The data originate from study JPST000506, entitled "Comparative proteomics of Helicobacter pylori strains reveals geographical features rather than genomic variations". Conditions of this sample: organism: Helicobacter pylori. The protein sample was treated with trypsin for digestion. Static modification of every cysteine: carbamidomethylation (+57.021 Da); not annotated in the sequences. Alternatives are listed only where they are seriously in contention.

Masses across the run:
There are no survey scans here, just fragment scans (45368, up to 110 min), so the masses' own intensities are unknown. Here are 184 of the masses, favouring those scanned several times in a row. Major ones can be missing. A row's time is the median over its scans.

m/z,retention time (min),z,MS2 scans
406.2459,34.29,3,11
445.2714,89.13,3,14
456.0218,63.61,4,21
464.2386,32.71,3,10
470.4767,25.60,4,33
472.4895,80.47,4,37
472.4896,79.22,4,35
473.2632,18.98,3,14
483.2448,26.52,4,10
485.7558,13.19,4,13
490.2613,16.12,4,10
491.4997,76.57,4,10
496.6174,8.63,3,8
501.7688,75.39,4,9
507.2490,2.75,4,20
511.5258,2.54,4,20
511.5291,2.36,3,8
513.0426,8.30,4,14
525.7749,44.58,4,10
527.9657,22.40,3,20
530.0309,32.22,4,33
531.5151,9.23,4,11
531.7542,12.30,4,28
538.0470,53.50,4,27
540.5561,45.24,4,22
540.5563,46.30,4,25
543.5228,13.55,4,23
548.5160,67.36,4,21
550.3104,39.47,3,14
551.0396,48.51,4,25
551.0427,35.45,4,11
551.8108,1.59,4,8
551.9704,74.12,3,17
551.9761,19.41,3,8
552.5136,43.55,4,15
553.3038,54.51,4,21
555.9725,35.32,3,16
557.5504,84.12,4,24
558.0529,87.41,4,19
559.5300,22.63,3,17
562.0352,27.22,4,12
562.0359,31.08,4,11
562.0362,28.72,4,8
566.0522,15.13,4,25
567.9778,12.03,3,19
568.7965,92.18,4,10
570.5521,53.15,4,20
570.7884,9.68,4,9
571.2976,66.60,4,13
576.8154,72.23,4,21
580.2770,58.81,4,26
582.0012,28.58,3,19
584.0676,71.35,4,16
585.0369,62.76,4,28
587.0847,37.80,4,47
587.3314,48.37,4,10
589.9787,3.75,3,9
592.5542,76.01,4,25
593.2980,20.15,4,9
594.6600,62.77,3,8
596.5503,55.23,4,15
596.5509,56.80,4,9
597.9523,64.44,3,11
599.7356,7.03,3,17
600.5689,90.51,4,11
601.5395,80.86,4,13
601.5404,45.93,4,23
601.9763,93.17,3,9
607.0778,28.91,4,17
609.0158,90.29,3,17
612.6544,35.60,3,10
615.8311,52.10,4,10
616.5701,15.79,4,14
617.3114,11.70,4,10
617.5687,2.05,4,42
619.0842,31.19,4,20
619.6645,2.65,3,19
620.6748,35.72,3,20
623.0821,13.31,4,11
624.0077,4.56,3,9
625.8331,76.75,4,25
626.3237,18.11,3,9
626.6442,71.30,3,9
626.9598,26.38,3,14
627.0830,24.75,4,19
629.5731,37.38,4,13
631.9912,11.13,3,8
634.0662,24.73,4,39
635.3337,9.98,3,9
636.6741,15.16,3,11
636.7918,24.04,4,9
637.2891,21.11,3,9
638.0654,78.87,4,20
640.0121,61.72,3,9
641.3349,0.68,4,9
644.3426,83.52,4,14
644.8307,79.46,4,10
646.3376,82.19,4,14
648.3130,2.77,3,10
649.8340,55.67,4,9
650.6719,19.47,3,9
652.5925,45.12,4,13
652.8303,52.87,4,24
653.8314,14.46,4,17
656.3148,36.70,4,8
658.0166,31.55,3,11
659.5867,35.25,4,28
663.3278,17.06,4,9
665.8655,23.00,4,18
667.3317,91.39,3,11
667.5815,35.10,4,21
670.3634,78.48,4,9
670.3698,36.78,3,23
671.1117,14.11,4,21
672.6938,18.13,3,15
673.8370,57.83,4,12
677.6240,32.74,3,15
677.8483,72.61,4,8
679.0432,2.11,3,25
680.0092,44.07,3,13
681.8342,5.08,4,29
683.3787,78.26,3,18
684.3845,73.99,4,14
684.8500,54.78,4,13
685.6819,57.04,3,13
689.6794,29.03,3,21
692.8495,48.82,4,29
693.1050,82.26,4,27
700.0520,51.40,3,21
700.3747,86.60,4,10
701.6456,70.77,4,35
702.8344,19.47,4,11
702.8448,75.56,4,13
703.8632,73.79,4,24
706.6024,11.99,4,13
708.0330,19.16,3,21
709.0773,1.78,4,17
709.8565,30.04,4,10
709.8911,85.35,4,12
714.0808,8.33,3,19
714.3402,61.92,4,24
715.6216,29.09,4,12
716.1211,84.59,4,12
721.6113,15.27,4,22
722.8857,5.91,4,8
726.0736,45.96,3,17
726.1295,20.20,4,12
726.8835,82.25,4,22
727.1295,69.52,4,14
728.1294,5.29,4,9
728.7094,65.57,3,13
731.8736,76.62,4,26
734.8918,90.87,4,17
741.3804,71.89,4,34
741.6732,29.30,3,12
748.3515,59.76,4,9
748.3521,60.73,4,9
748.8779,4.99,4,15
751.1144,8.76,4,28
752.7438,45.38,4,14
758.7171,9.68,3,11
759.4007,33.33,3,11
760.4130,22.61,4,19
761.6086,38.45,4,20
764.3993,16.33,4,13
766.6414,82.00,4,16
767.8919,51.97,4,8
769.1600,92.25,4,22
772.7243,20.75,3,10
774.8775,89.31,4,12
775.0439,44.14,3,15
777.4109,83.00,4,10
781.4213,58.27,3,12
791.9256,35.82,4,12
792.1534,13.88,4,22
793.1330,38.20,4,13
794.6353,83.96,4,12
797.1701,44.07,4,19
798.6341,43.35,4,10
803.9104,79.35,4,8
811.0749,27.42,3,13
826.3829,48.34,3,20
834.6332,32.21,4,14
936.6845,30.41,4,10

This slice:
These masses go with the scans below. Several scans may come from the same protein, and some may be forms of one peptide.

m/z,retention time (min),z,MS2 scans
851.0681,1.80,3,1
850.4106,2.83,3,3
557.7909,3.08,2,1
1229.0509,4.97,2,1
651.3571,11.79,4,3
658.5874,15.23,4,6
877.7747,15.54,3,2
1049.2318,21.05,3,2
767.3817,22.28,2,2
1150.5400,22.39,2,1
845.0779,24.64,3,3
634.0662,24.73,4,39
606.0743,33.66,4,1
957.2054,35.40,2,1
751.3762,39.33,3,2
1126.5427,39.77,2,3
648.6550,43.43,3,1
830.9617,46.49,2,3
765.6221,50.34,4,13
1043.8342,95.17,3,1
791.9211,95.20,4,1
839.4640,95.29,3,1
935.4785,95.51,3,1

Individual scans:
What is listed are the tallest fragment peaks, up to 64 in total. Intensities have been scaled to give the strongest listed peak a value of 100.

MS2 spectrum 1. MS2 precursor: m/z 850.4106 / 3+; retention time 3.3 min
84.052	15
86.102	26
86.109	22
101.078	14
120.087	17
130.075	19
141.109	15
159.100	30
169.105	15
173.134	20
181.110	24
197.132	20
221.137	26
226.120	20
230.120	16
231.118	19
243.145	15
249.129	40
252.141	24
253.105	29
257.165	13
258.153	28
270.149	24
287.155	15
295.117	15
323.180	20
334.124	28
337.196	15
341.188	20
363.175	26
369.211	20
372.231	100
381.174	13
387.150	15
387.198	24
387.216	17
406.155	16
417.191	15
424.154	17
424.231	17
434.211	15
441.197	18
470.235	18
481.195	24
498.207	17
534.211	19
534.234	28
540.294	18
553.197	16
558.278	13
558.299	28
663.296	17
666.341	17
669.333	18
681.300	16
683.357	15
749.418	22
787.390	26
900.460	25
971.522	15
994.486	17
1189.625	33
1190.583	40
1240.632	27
Sequence: SLWM[Oxidation]FEEQIEPATALTQWPQK [90%]
Protein: 4Fe-4S binding protein (porD, G5EAS0)
What each peak is: 387.150 internal EEQ, 387.198 b3, 387.216 internal TALT, 406.155 internal FEE, 424.154 internal M[Oxidation]FE, 470.235 b4-64, 534.211 internal FEEQ, 534.234 b4, 540.294 y4-18, 553.197 internal M[Oxidation]FEE, 558.299 y4, 663.296 b5-18, 669.333 y5-17, 681.300 b5, 787.390 y6, 971.522 y8, 1240.632 y11

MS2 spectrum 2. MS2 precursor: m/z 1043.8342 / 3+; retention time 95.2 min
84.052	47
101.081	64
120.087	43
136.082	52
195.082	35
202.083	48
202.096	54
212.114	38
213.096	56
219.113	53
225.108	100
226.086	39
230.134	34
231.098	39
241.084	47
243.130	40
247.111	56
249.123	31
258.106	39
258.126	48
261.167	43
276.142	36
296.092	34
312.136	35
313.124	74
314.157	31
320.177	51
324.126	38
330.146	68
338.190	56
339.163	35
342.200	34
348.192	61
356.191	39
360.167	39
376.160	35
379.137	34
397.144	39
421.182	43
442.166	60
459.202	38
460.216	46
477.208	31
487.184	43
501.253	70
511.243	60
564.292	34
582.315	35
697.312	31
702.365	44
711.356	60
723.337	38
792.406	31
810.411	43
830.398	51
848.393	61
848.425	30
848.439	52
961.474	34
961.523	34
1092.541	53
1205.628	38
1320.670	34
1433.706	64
Sequence: SNQEYTFQTEINQLLDLMIHSLYSNK [90%]
Protein: Chaperone protein HtpG (htpG, P56116)
What each peak is: 202.083 b2, 312.136 b3-18, 313.124 b3-17, 330.146 b3, 342.200 internal LLD, 348.192 y3, 356.191 y6^2, 442.166 b4-17, 501.253 internal HSLY, 511.243 y4, 711.356 y6, 830.398 y7-18, 848.425 y7, 961.523 y8, 1092.541 y9, 1205.628 y10, 1320.670 y11, 1433.706 y12

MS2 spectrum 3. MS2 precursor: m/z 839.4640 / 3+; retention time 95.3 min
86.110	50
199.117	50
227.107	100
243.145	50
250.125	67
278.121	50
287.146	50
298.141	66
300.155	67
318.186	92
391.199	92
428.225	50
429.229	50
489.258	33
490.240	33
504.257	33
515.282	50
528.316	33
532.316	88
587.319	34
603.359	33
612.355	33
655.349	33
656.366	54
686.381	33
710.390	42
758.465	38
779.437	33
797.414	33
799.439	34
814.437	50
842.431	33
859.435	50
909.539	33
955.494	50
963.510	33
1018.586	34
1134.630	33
Sequence: WLLNQGFLPEAIVNYLITIGNK [90%]
Protein: a variant or close relative of GlutamylGlutaminyl-tRNA synthetase (gltX2, O25360)
What each peak is: 243.145 y2-18, 298.141 internal PEA, 318.186 y3, 391.199 internal NYL, 515.282 y5-17, 532.316 y5, 655.349 b5, 758.465 y7, 842.431 b7-17, 859.435 b7, 955.494 b8-17, 1134.630 y10

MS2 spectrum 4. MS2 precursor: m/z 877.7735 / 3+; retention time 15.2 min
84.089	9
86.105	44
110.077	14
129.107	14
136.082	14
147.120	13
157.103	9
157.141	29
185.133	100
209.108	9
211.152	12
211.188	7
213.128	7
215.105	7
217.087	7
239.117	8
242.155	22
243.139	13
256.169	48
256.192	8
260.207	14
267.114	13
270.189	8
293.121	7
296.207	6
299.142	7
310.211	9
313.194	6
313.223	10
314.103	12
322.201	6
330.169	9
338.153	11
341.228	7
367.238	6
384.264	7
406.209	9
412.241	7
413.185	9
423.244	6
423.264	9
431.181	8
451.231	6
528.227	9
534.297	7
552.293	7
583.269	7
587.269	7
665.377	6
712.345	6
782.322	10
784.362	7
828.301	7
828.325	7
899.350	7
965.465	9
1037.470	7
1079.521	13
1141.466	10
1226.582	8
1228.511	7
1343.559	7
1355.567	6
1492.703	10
Sequence: LAALGVVDSEIAHEFNANDLEYLK [90%]
Protein: a variant or close relative of Isoleucine--tRNA ligase (ileS, P56456)
What each peak is: 185.133 b2, 256.169 b3, 260.207 y2, 330.169 internal SEI, 423.264 y3, 451.231 internal EIAH, 534.297 y4-18, 552.293 y4, 665.377 y5, 965.465 y8, 1079.521 y9, 1226.582 y10, 1492.703 y12

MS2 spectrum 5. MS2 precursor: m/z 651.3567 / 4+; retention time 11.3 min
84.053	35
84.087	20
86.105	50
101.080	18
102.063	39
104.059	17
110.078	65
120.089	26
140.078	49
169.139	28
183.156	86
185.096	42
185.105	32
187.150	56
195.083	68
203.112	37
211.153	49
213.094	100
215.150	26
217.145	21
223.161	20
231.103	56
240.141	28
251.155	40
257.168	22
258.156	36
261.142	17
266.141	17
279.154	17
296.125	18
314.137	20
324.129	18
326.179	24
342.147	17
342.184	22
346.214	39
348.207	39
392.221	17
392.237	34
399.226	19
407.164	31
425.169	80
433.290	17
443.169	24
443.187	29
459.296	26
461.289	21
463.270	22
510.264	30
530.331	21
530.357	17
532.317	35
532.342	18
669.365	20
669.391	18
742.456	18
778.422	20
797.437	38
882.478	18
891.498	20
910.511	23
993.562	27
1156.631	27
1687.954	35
Sequence: ETETLMPLPIHLAHQLTFALAQK [90%]
Protein: S-adenosylmethionine synthase (metK, P56460)
What each peak is: 213.094 b2-18, 231.103 b2, 346.214 y3, 443.169 b4-18, 459.296 y4, 530.331 y5, 778.422 y7, 891.498 y8, 1156.631 y10, 1687.954 y15

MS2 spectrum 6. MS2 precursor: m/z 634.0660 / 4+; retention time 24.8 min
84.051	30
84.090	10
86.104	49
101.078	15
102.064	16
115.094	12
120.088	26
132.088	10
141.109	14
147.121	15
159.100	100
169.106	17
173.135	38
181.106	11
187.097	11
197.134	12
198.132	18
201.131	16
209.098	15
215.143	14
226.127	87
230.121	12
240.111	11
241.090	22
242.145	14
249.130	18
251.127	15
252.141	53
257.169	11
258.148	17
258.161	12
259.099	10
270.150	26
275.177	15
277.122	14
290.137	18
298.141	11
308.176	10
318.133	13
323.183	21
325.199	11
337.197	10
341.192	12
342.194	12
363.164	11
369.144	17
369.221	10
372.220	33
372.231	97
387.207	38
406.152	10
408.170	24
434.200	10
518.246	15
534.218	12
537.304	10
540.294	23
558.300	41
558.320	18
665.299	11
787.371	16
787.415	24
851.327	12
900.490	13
Against scan 1, this peptide measures about 15.98 Da lighter. Shared peaks include that scan's b3 and y4. Shifted by that mass: scan 1's b4 to 518.246.
Sequence: SLWMFEEQIEPATALTQWPQK [90%]
Protein: 4Fe-4S binding protein (porD, G5EAS0)
What each peak is: 173.135 a2, 201.131 b2, 258.148 y2-17, 275.177 y2, 372.220 y3, 387.207 b3, 518.246 b4, 540.294 y4-18, 558.300 y4, 665.299 b5, 787.415 y6, 900.490 y7

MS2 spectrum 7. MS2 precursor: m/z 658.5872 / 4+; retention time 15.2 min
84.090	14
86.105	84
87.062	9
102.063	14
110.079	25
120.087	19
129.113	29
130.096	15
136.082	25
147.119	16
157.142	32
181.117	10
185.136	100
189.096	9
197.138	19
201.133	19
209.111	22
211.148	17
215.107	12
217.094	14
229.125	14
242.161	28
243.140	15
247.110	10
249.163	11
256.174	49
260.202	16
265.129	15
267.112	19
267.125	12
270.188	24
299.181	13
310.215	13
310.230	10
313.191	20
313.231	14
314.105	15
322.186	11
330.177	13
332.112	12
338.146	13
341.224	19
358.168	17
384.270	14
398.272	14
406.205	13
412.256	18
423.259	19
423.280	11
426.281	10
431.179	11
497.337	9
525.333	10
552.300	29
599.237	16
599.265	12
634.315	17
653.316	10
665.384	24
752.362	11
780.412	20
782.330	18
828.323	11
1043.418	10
Same neutral mass as scan 4, in a different charge state and at about the same time. Recurring here: that scan's b2, b3, y2, y3, y4 and y5.
Sequence: LAALGVVDSEIAHEFNANDLEYLK [90%]
Protein: a variant or close relative of Isoleucine--tRNA ligase (ileS, P56456)
What each peak is: 185.136 b2, 256.174 b3, 260.202 y2, 313.191 internal AALG, 322.186 internal IAH, 332.112 internal DSE, 338.146 internal AHE, 398.272 a5, 423.259 y3, 426.281 b5, 431.179 internal VDSE, 497.337 a6, 525.333 b6, 552.300 y4, 665.384 y5, 780.412 y6

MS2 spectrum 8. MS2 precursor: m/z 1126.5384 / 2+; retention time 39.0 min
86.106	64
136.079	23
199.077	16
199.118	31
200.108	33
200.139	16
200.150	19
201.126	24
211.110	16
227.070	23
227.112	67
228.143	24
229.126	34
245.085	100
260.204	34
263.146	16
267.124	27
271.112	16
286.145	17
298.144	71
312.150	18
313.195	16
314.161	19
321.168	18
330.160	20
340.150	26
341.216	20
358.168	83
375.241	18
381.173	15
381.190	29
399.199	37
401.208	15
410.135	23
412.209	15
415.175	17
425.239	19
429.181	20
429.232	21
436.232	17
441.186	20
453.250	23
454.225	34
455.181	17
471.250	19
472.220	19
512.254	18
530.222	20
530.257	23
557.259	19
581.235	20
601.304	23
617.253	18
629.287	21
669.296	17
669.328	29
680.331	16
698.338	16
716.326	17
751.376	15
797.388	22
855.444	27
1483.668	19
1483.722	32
Sequence: EDIIAQVPEATMVSVYMDLK [90%]
Protein: RNA polymerase sigma factor RpoD (rpoD, Q9ZMY3)
What each peak is: 136.079 immonium Y, 227.070 b2-18, 245.085 b2, 260.204 y2, 298.144 internal PEA, 313.195 internal IAQ, 330.160 a3, 340.150 b3-18, 358.168 b3, 375.241 y3, 399.199 internal PEAT, 453.250 b4-18, 471.250 b4, 669.328 y5, 751.376 b7-18, 855.444 y7, 1483.722 y13

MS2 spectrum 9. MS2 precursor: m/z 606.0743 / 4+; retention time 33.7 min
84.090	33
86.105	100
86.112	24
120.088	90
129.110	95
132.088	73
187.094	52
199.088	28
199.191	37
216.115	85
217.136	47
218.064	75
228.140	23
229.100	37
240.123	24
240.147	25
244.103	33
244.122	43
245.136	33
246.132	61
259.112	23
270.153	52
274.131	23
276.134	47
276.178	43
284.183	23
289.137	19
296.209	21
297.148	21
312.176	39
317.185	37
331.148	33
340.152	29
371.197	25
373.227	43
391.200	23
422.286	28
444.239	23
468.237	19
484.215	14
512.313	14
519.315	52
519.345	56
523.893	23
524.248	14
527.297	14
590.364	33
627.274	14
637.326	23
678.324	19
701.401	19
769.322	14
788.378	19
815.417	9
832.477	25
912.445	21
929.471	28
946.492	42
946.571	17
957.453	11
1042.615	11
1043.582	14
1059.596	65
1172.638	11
Sequence: GWFQSSLLIGCILNNQAPFKK [45%] or GWFQSSLLLGCILNNQAPFKK [45%]
The sequence fits with Ile and with Leu.
Protein: a variant or close relative of Isoleucine--tRNA ligase (ileS, P56456)
What each peak is under the best match: 216.115 a2, 240.147 y6^3, 244.103 b2, 331.148 internal IGC, 373.227 internal PFK, 422.286 y3, 519.315 y4, 590.364 y5, 701.401 y6-17, 788.378 b7-18, 815.417 y7-17, 832.477 y7, 929.471 y8-17, 946.492 y8, 1059.596 y9, 1172.638 y10

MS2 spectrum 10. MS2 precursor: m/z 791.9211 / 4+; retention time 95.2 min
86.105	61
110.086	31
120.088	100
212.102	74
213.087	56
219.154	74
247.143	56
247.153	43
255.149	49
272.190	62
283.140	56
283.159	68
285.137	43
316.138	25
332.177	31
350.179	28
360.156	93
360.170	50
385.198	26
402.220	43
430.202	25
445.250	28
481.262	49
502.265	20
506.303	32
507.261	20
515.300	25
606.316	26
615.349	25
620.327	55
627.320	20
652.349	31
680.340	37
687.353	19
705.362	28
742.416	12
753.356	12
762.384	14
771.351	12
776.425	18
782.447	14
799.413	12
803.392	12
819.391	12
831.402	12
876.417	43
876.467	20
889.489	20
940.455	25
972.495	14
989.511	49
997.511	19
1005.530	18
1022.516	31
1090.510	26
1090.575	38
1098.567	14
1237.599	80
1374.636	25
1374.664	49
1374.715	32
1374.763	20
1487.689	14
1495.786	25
Sequence: VFVFPDFLGLLPNAFLHFTLGAQNAYPR [90%]
Protein: a variant or close relative of Triosephosphate isomerase (tpiA, A0A7K1NY68)
What each peak is: 219.154 a2, 247.143 b2, 255.149 y2-17, 283.140 internal PNA, 360.156 internal FPD, 430.202 y8-17^2, 620.327 y5, 680.340 internal PNAFLH, 687.353 b6-18, 705.362 b6, 819.391 y7, 876.417 y8, 940.455 y25^3, 972.495 y9-17, 989.511 y9, 1022.516 b9, 1090.575 y10, 1237.599 y11, 1374.715 y12, 1495.786 b27^2

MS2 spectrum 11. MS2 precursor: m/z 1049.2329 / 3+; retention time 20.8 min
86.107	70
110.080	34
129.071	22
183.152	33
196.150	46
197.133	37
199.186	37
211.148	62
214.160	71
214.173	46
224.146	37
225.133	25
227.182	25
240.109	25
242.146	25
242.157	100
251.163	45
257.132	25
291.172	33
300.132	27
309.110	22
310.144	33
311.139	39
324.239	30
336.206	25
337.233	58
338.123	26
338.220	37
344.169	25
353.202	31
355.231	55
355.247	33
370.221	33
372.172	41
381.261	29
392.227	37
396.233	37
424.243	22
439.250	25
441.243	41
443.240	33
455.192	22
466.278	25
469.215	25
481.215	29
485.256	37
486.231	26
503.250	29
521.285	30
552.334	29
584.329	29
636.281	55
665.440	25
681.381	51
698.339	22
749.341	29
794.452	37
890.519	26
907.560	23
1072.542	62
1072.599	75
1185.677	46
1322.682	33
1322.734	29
Sequence: QILIQQALGSNNPIVYAHLPIILDETSGK [90%]
Protein: a variant or close relative of GlutamylGlutaminyl-tRNA synthetase (gltX2, O25360)
What each peak is: 214.160 a2, 224.146 b2-18, 242.146 b2, 291.172 y3, 310.144 y6-17^2, 337.233 b3-18, 338.220 b3-17, 355.231 b3, 372.172 internal YAH, 392.227 y4, 441.243 internal IQQA, 485.256 internal YAHL, 503.250 y5-18, 552.334 internal PIILD, 584.329 y11-18^2, 636.281 y6, 681.381 internal PIVYAH, 749.341 y7, 890.519 b8-18, 1072.599 y10, 1185.677 y11, 1322.734 y12

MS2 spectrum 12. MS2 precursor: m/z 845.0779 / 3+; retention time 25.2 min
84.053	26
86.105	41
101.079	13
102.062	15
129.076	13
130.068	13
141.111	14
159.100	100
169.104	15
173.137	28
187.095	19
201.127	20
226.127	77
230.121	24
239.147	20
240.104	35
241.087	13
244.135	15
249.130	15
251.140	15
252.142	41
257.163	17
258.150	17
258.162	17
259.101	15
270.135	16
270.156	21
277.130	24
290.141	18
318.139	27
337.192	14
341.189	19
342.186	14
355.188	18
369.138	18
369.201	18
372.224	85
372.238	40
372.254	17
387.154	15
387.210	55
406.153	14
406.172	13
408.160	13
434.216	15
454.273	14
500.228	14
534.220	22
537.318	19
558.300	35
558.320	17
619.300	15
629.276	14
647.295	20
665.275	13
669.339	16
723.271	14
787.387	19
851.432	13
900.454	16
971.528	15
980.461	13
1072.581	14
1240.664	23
Same neutral mass as scan 6, in a different charge state and at about the same time. The peaks in common include scan 6's b2, b3, y3 and y4.
Sequence: SLWMFEEQIEPATALTQWPQK [90%]
Protein: 4Fe-4S binding protein (porD, G5EAS0)
What each peak is: 201.127 b2, 257.163 y2-18, 258.150 y2-17, 355.188 y3-17, 369.138 internal EEQ-18, 372.224 y3, 387.154 internal EEQ, 387.210 b3, 406.153 internal FEE, 408.160 internal MFE, 500.228 b4-18, 534.220 internal FEEQ, 558.300 y4, 647.295 b5-18, 669.339 y5-17, 971.528 y8, 1072.581 y9, 1240.664 y11

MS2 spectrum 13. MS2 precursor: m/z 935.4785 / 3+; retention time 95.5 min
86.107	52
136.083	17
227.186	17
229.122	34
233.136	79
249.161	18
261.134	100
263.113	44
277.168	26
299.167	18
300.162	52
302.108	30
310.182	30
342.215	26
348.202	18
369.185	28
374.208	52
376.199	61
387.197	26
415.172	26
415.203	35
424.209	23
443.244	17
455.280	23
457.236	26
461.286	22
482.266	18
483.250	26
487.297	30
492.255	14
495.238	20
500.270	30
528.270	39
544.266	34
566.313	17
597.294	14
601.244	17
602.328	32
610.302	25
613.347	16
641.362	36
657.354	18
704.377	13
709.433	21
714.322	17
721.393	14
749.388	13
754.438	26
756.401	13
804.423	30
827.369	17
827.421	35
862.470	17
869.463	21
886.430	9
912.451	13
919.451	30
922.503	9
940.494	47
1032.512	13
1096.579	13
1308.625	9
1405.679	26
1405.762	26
Sequence: LGEDIILDAICSVPYLIDFIYAYK [99%]
Protein: RNA polymerase sigma factor RpoD (rpoD, Q9ZMY3)
What each peak is: 300.162 b3, 310.182 y2, 374.208 internal PYL, 415.172 b4, 455.280 internal DIIL, 487.297 internal PYLI, 500.270 a5, 528.270 b5, 544.266 y4, 613.347 a6, 641.362 b6, 657.354 y5, 749.388 internal PYLIDF, 754.438 b7, 804.423 y6, 869.463 b8, 919.451 y7, 922.503 b9-18, 940.494 b9, 1032.512 y8, 1308.625 y22-18^2, 1405.762 y11

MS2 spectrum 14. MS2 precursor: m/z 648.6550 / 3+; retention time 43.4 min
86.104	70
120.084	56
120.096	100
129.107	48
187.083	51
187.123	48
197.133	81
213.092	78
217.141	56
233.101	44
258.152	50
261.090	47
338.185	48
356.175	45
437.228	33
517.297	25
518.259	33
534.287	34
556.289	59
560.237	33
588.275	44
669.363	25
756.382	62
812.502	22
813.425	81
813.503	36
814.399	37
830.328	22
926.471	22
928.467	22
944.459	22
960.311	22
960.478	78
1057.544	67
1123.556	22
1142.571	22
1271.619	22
Sequence: GEIMEIDVPFGSIFAYR [99%]
Protein: Potassium transporter TrkA (F7218_00895, A0A7K1NZ18)
What each peak is: 120.084 immonium F, 338.185 y2, 556.289 y4, 560.237 b5, 669.363 y5, 756.382 y6, 813.425 y7, 814.399 y14-17^2, 960.478 y8, 1057.544 y9, 1271.619 y11

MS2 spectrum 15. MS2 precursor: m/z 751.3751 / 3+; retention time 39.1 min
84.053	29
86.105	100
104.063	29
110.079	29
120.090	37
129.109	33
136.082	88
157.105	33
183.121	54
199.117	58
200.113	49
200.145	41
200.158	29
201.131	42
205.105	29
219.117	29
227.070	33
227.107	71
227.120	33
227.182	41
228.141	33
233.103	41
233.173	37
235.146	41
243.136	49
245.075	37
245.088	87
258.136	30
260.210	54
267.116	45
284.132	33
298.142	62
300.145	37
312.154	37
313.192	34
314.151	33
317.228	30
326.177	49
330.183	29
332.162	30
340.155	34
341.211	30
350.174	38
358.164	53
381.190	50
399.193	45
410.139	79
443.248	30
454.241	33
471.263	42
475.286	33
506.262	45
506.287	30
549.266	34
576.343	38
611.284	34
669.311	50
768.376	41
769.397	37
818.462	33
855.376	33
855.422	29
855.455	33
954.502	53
Sequence: EDIIAQVPEATMVSVYMDLK [90%]
Protein: RNA polymerase sigma factor RpoD (rpoD, Q9ZMY3)
What each peak is: 227.070 b2-18, 245.075 b2, 340.155 b3-18, 358.164 b3, 443.248 a4, 471.263 b4, 506.262 y4, 669.311 y5, 768.376 y6, 769.397 b7, 855.422 y7, 954.502 y8

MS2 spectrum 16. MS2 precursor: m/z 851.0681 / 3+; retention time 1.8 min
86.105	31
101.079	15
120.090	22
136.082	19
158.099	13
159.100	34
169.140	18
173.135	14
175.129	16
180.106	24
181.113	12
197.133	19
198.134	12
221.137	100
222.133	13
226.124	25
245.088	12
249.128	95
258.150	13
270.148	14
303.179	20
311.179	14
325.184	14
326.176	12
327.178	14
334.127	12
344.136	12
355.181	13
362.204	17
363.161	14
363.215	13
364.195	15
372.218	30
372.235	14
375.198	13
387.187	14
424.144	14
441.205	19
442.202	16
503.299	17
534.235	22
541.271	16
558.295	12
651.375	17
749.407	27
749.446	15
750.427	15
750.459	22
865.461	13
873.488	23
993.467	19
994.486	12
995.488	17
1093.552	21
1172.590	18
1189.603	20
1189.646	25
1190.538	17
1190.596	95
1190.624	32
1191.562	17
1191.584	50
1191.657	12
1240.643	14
Sequence: SLWM[Oxidation]FEEQIELASALTQWPQK [60%] or none of these [40%]
Protein: a variant or close relative of 4Fe-4S binding protein (porD, G5EAS0), if the peptide is right
What each peak is: 258.150 y2-17, 372.218 y3, 534.235 b4, 541.271 y4-17, 558.295 y4

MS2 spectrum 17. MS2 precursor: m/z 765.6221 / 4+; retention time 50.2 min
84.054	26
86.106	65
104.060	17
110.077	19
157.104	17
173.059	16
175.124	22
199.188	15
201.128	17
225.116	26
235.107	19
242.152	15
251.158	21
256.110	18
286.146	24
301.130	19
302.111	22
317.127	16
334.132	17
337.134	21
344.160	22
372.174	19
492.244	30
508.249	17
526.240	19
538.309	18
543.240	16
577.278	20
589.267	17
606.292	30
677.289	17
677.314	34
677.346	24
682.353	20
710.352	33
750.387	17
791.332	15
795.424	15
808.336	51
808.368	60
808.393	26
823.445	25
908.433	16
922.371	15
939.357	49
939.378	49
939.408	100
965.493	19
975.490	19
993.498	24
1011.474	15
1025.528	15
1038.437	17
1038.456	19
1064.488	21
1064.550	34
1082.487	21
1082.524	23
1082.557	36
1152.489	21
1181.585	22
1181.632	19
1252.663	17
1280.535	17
Sequence: GVELSNHLTSAVALIGDEQNAMMANWMR via the M+1 peak [90%]
Protein: a variant or close relative of Chaperone protein HtpG (htpG, P56116)
What each peak is: 157.104 b2, 175.124 y1, 242.152 internal AVA, 286.146 b3, 317.127 internal NAM, 334.132 internal AMM, 372.174 internal ANW, 492.244 y3, 589.267 y4-17, 606.292 y4, 677.314 y5, 791.332 y6-17, 808.368 y6, 922.371 y7-17, 939.408 y7, 975.490 y17^2

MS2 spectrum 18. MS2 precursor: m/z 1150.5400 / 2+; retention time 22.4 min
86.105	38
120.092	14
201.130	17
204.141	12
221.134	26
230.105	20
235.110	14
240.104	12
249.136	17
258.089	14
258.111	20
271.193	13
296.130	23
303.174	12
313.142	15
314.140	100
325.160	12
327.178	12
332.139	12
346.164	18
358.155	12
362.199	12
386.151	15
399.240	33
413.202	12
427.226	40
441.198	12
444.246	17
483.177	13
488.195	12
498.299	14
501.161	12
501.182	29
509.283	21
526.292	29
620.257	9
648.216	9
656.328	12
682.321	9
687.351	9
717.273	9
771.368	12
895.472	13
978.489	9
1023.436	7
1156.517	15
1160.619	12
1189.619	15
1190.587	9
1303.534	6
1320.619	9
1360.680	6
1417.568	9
Sequence: LMPTDIVLGGFPCQDFSFAGK [90%]
Protein: Cytosine-specific methyltransferase (DD751_07135, A0A496H221)
What each peak is: 204.141 y2, 509.283 y5, 656.328 y6, 771.368 y7, 1156.517 y10, 1303.534 y11, 1417.568 y13

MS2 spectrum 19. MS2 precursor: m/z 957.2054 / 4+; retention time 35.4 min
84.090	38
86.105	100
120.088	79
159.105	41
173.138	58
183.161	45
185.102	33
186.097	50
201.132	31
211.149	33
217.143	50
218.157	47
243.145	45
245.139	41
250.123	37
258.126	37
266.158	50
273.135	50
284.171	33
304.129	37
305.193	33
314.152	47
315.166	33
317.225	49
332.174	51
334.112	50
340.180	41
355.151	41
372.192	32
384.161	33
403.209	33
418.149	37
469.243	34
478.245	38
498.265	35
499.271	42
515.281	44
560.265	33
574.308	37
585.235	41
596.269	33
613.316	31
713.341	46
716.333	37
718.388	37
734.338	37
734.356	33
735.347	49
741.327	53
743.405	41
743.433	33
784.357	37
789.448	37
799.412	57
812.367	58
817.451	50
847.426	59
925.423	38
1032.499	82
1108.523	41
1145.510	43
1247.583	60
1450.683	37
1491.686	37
Sequence: SINYYHFNGSLTAPPCTEGVAWFVIEEPLEVSAK [60%] or none of these [40%]
Protein: carbonic anhydrase (BB451_03625, A0AB73RCJ5), if the peptide is right
What each peak is: 201.132 b2, 218.157 y2, 305.193 y3, 315.166 b3, 478.245 b4, 515.281 y5-18, 743.433 y7, 925.423 b7, 1450.683 b13-18

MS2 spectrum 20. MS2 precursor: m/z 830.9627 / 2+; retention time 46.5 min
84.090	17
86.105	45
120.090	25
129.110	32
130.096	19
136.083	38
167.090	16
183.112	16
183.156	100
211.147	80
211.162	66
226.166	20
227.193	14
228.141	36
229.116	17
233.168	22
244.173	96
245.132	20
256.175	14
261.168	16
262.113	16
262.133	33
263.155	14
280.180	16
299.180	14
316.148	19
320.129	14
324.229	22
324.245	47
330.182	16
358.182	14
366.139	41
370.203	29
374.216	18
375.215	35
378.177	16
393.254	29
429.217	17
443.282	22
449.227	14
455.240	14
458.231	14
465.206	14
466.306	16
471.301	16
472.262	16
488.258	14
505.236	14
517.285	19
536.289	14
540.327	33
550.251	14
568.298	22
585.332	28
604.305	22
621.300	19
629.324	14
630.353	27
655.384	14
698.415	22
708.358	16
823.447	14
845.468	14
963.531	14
Sequence: PLLFNLAAISDYVPK [99%]
Protein: Coenzyme A biosynthesis bifunctional protein CoaBC (coaBC, O25512)
What each peak is: 183.156 a2, 211.147 b2, 244.173 y2, 316.148 internal ISD, 324.229 b3, 465.206 internal SDYV, 471.301 b4, 568.298 b5-17, 585.332 b5, 604.305 y5-17, 621.300 y5, 698.415 b6, 708.358 y6, 823.447 b8-17, 963.531 y9

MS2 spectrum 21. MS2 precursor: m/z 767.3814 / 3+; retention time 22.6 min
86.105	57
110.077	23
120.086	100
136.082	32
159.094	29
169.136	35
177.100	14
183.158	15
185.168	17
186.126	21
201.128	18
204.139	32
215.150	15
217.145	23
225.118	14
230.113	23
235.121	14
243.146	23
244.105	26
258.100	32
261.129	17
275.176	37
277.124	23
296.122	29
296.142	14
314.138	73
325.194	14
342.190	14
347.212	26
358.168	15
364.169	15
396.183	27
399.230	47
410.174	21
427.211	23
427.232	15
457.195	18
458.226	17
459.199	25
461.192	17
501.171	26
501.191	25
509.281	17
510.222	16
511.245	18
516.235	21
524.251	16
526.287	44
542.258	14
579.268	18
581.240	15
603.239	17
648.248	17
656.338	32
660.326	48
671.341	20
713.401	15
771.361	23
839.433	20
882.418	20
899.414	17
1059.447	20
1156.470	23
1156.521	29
Same neutral mass as scan 18, at another charge and at about the same time. Recurring here: that scan's y2, y5, y6, y7 and y10.
Sequence: LMPTDIVLGGFPCQDFSFAGK [99%]
Protein: Cytosine-specific methyltransferase (DD751_07135, A0A496H221)
What each peak is: 186.126 y2-18, 204.139 y2, 217.145 a2, 275.176 y3, 342.190 b3, 509.281 y5, 656.338 y6, 671.341 b6, 771.361 y7, 882.418 y8-17, 899.414 y8, 1059.447 y9, 1156.521 y10

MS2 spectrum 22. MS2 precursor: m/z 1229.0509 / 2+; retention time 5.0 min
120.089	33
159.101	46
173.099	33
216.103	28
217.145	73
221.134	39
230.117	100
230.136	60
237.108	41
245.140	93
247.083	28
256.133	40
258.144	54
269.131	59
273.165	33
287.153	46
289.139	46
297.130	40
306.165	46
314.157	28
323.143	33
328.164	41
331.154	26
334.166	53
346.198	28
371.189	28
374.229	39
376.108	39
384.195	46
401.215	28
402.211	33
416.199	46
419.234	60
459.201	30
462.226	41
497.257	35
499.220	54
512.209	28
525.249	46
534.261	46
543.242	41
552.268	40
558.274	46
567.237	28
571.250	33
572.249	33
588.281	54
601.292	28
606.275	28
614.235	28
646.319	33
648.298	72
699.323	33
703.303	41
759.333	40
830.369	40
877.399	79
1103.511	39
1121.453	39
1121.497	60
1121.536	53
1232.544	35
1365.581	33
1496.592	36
Sequence: ATTQWFILMDEPFTQNDGSQK [90%]
Protein: a variant or close relative of Isoleucine--tRNA ligase (ileS, P56456)
What each peak is: 256.133 b3-18, 258.144 y2-17, 384.195 b4-18, 401.215 y4-18, 402.211 b4, 416.199 internal TQW, 419.234 y4, 534.261 y5, 552.268 y10-18^2, 571.250 b5-17, 588.281 b5, 648.298 y6, 703.303 internal PFTQND, 759.333 y7-17, 877.399 y8, 1103.511 y10-18, 1121.536 y10, 1232.544 y11-18, 1365.581 y12, 1496.592 y13

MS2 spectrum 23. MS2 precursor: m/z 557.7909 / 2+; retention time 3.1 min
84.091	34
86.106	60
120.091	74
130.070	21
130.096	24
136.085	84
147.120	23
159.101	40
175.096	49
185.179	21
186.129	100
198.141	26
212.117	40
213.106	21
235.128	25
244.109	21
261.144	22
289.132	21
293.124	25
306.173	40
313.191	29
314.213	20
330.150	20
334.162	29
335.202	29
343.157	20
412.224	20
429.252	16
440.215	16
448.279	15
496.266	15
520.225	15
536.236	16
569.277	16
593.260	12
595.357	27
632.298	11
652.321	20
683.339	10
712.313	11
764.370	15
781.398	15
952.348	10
Sequence: FWWFLSTK [90%]
Protein: Potassium transporter TrkA (F7218_00895, A0A7K1NZ18)
What each peak is: 147.120 y1, 306.173 a2, 334.162 b2, 335.202 y3, 448.279 y4, 520.225 b3, 595.357 y5, 764.370 y6-17, 781.398 y6

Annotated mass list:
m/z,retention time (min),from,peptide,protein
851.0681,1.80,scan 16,SLWM[Oxidation]FEEQIELASALTQWPQK (uncertain),"a variant or close relative of porD, if the peptide is right"
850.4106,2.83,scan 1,SLWM[Oxidation]FEEQIEPATALTQWPQK,porD
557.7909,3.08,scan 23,FWWFLSTK,Potassium transporter TrkA (A0A7K1NZ18)
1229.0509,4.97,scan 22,ATTQWFILMDEPFTQNDGSQK,a variant or close relative of ileS
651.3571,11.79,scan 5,ETETLMPLPIHLAHQLTFALAQK,metK
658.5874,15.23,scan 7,LAALGVVDSEIAHEFNANDLEYLK,a variant or close relative of ileS
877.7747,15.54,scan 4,LAALGVVDSEIAHEFNANDLEYLK,a variant or close relative of ileS
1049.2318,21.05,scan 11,QILIQQALGSNNPIVYAHLPIILDETSGK,a variant or close relative of gltX2
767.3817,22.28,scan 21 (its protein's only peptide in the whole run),LMPTDIVLGGFPCQDFSFAGK,Cytosine-specific methyltransferase (A0A496H221) (rests on one peptide)
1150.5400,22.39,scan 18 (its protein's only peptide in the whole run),LMPTDIVLGGFPCQDFSFAGK,Cytosine-specific methyltransferase (A0A496H221) (rests on one peptide)
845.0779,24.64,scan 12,SLWMFEEQIEPATALTQWPQK,porD
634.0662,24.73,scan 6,SLWMFEEQIEPATALTQWPQK,porD
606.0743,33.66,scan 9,GWFQSSLLIGCILNNQAPFKK (I or L uncertain),a variant or close relative of ileS
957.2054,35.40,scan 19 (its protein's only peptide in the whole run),SINYYHFNGSLTAPPCTEGVAWFVIEEPLEVSAK (uncertain),"carbonic anhydrase (A0AB73RCJ5), if the peptide is right (rests on one peptide)"
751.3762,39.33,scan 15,EDIIAQVPEATMVSVYMDLK,rpoD
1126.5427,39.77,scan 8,EDIIAQVPEATMVSVYMDLK,rpoD
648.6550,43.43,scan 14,GEIMEIDVPFGSIFAYR,Potassium transporter TrkA (A0A7K1NZ18)
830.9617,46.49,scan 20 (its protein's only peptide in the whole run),PLLFNLAAISDYVPK,coaBC (rests on one peptide)
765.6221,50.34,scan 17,GVELSNHLTSAVALIGDEQNAMMANWMR via the M+1 peak,a variant or close relative of htpG
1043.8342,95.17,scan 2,SNQEYTFQTEINQLLDLMIHSLYSNK,htpG
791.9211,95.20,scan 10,VFVFPDFLGLLPNAFLHFTLGAQNAYPR,a variant or close relative of tpiA
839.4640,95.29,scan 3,WLLNQGFLPEAIVNYLITIGNK,a variant or close relative of gltX2
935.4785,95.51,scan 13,LGEDIILDAICSVPYLIDFIYAYK,rpoD

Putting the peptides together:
- Scans 2 and 17: 2 peptides of Chaperone protein HtpG (htpG, P56116) or of its close relatives.
- Scans 3 and 11: 2 peptides of GlutamylGlutaminyl-tRNA synthetase (gltX2, O25360) or of its close relatives.
- Scans 4, 7, 9 and 22: 3 peptides of Isoleucine--tRNA ligase (ileS, P56456) or of its close relatives.
- Scans 8, 13 and 15: 2 peptides of RNA polymerase sigma factor RpoD (rpoD, Q9ZMY3). These scans cover residues 197-220 and 386-405 of its 681 residues.
- Scans 14 and 23: 2 peptides of Potassium transporter TrkA (F7218_00895, A0A7K1NZ18). These scans cover residues 155-171 and 453-460 of its 480 residues.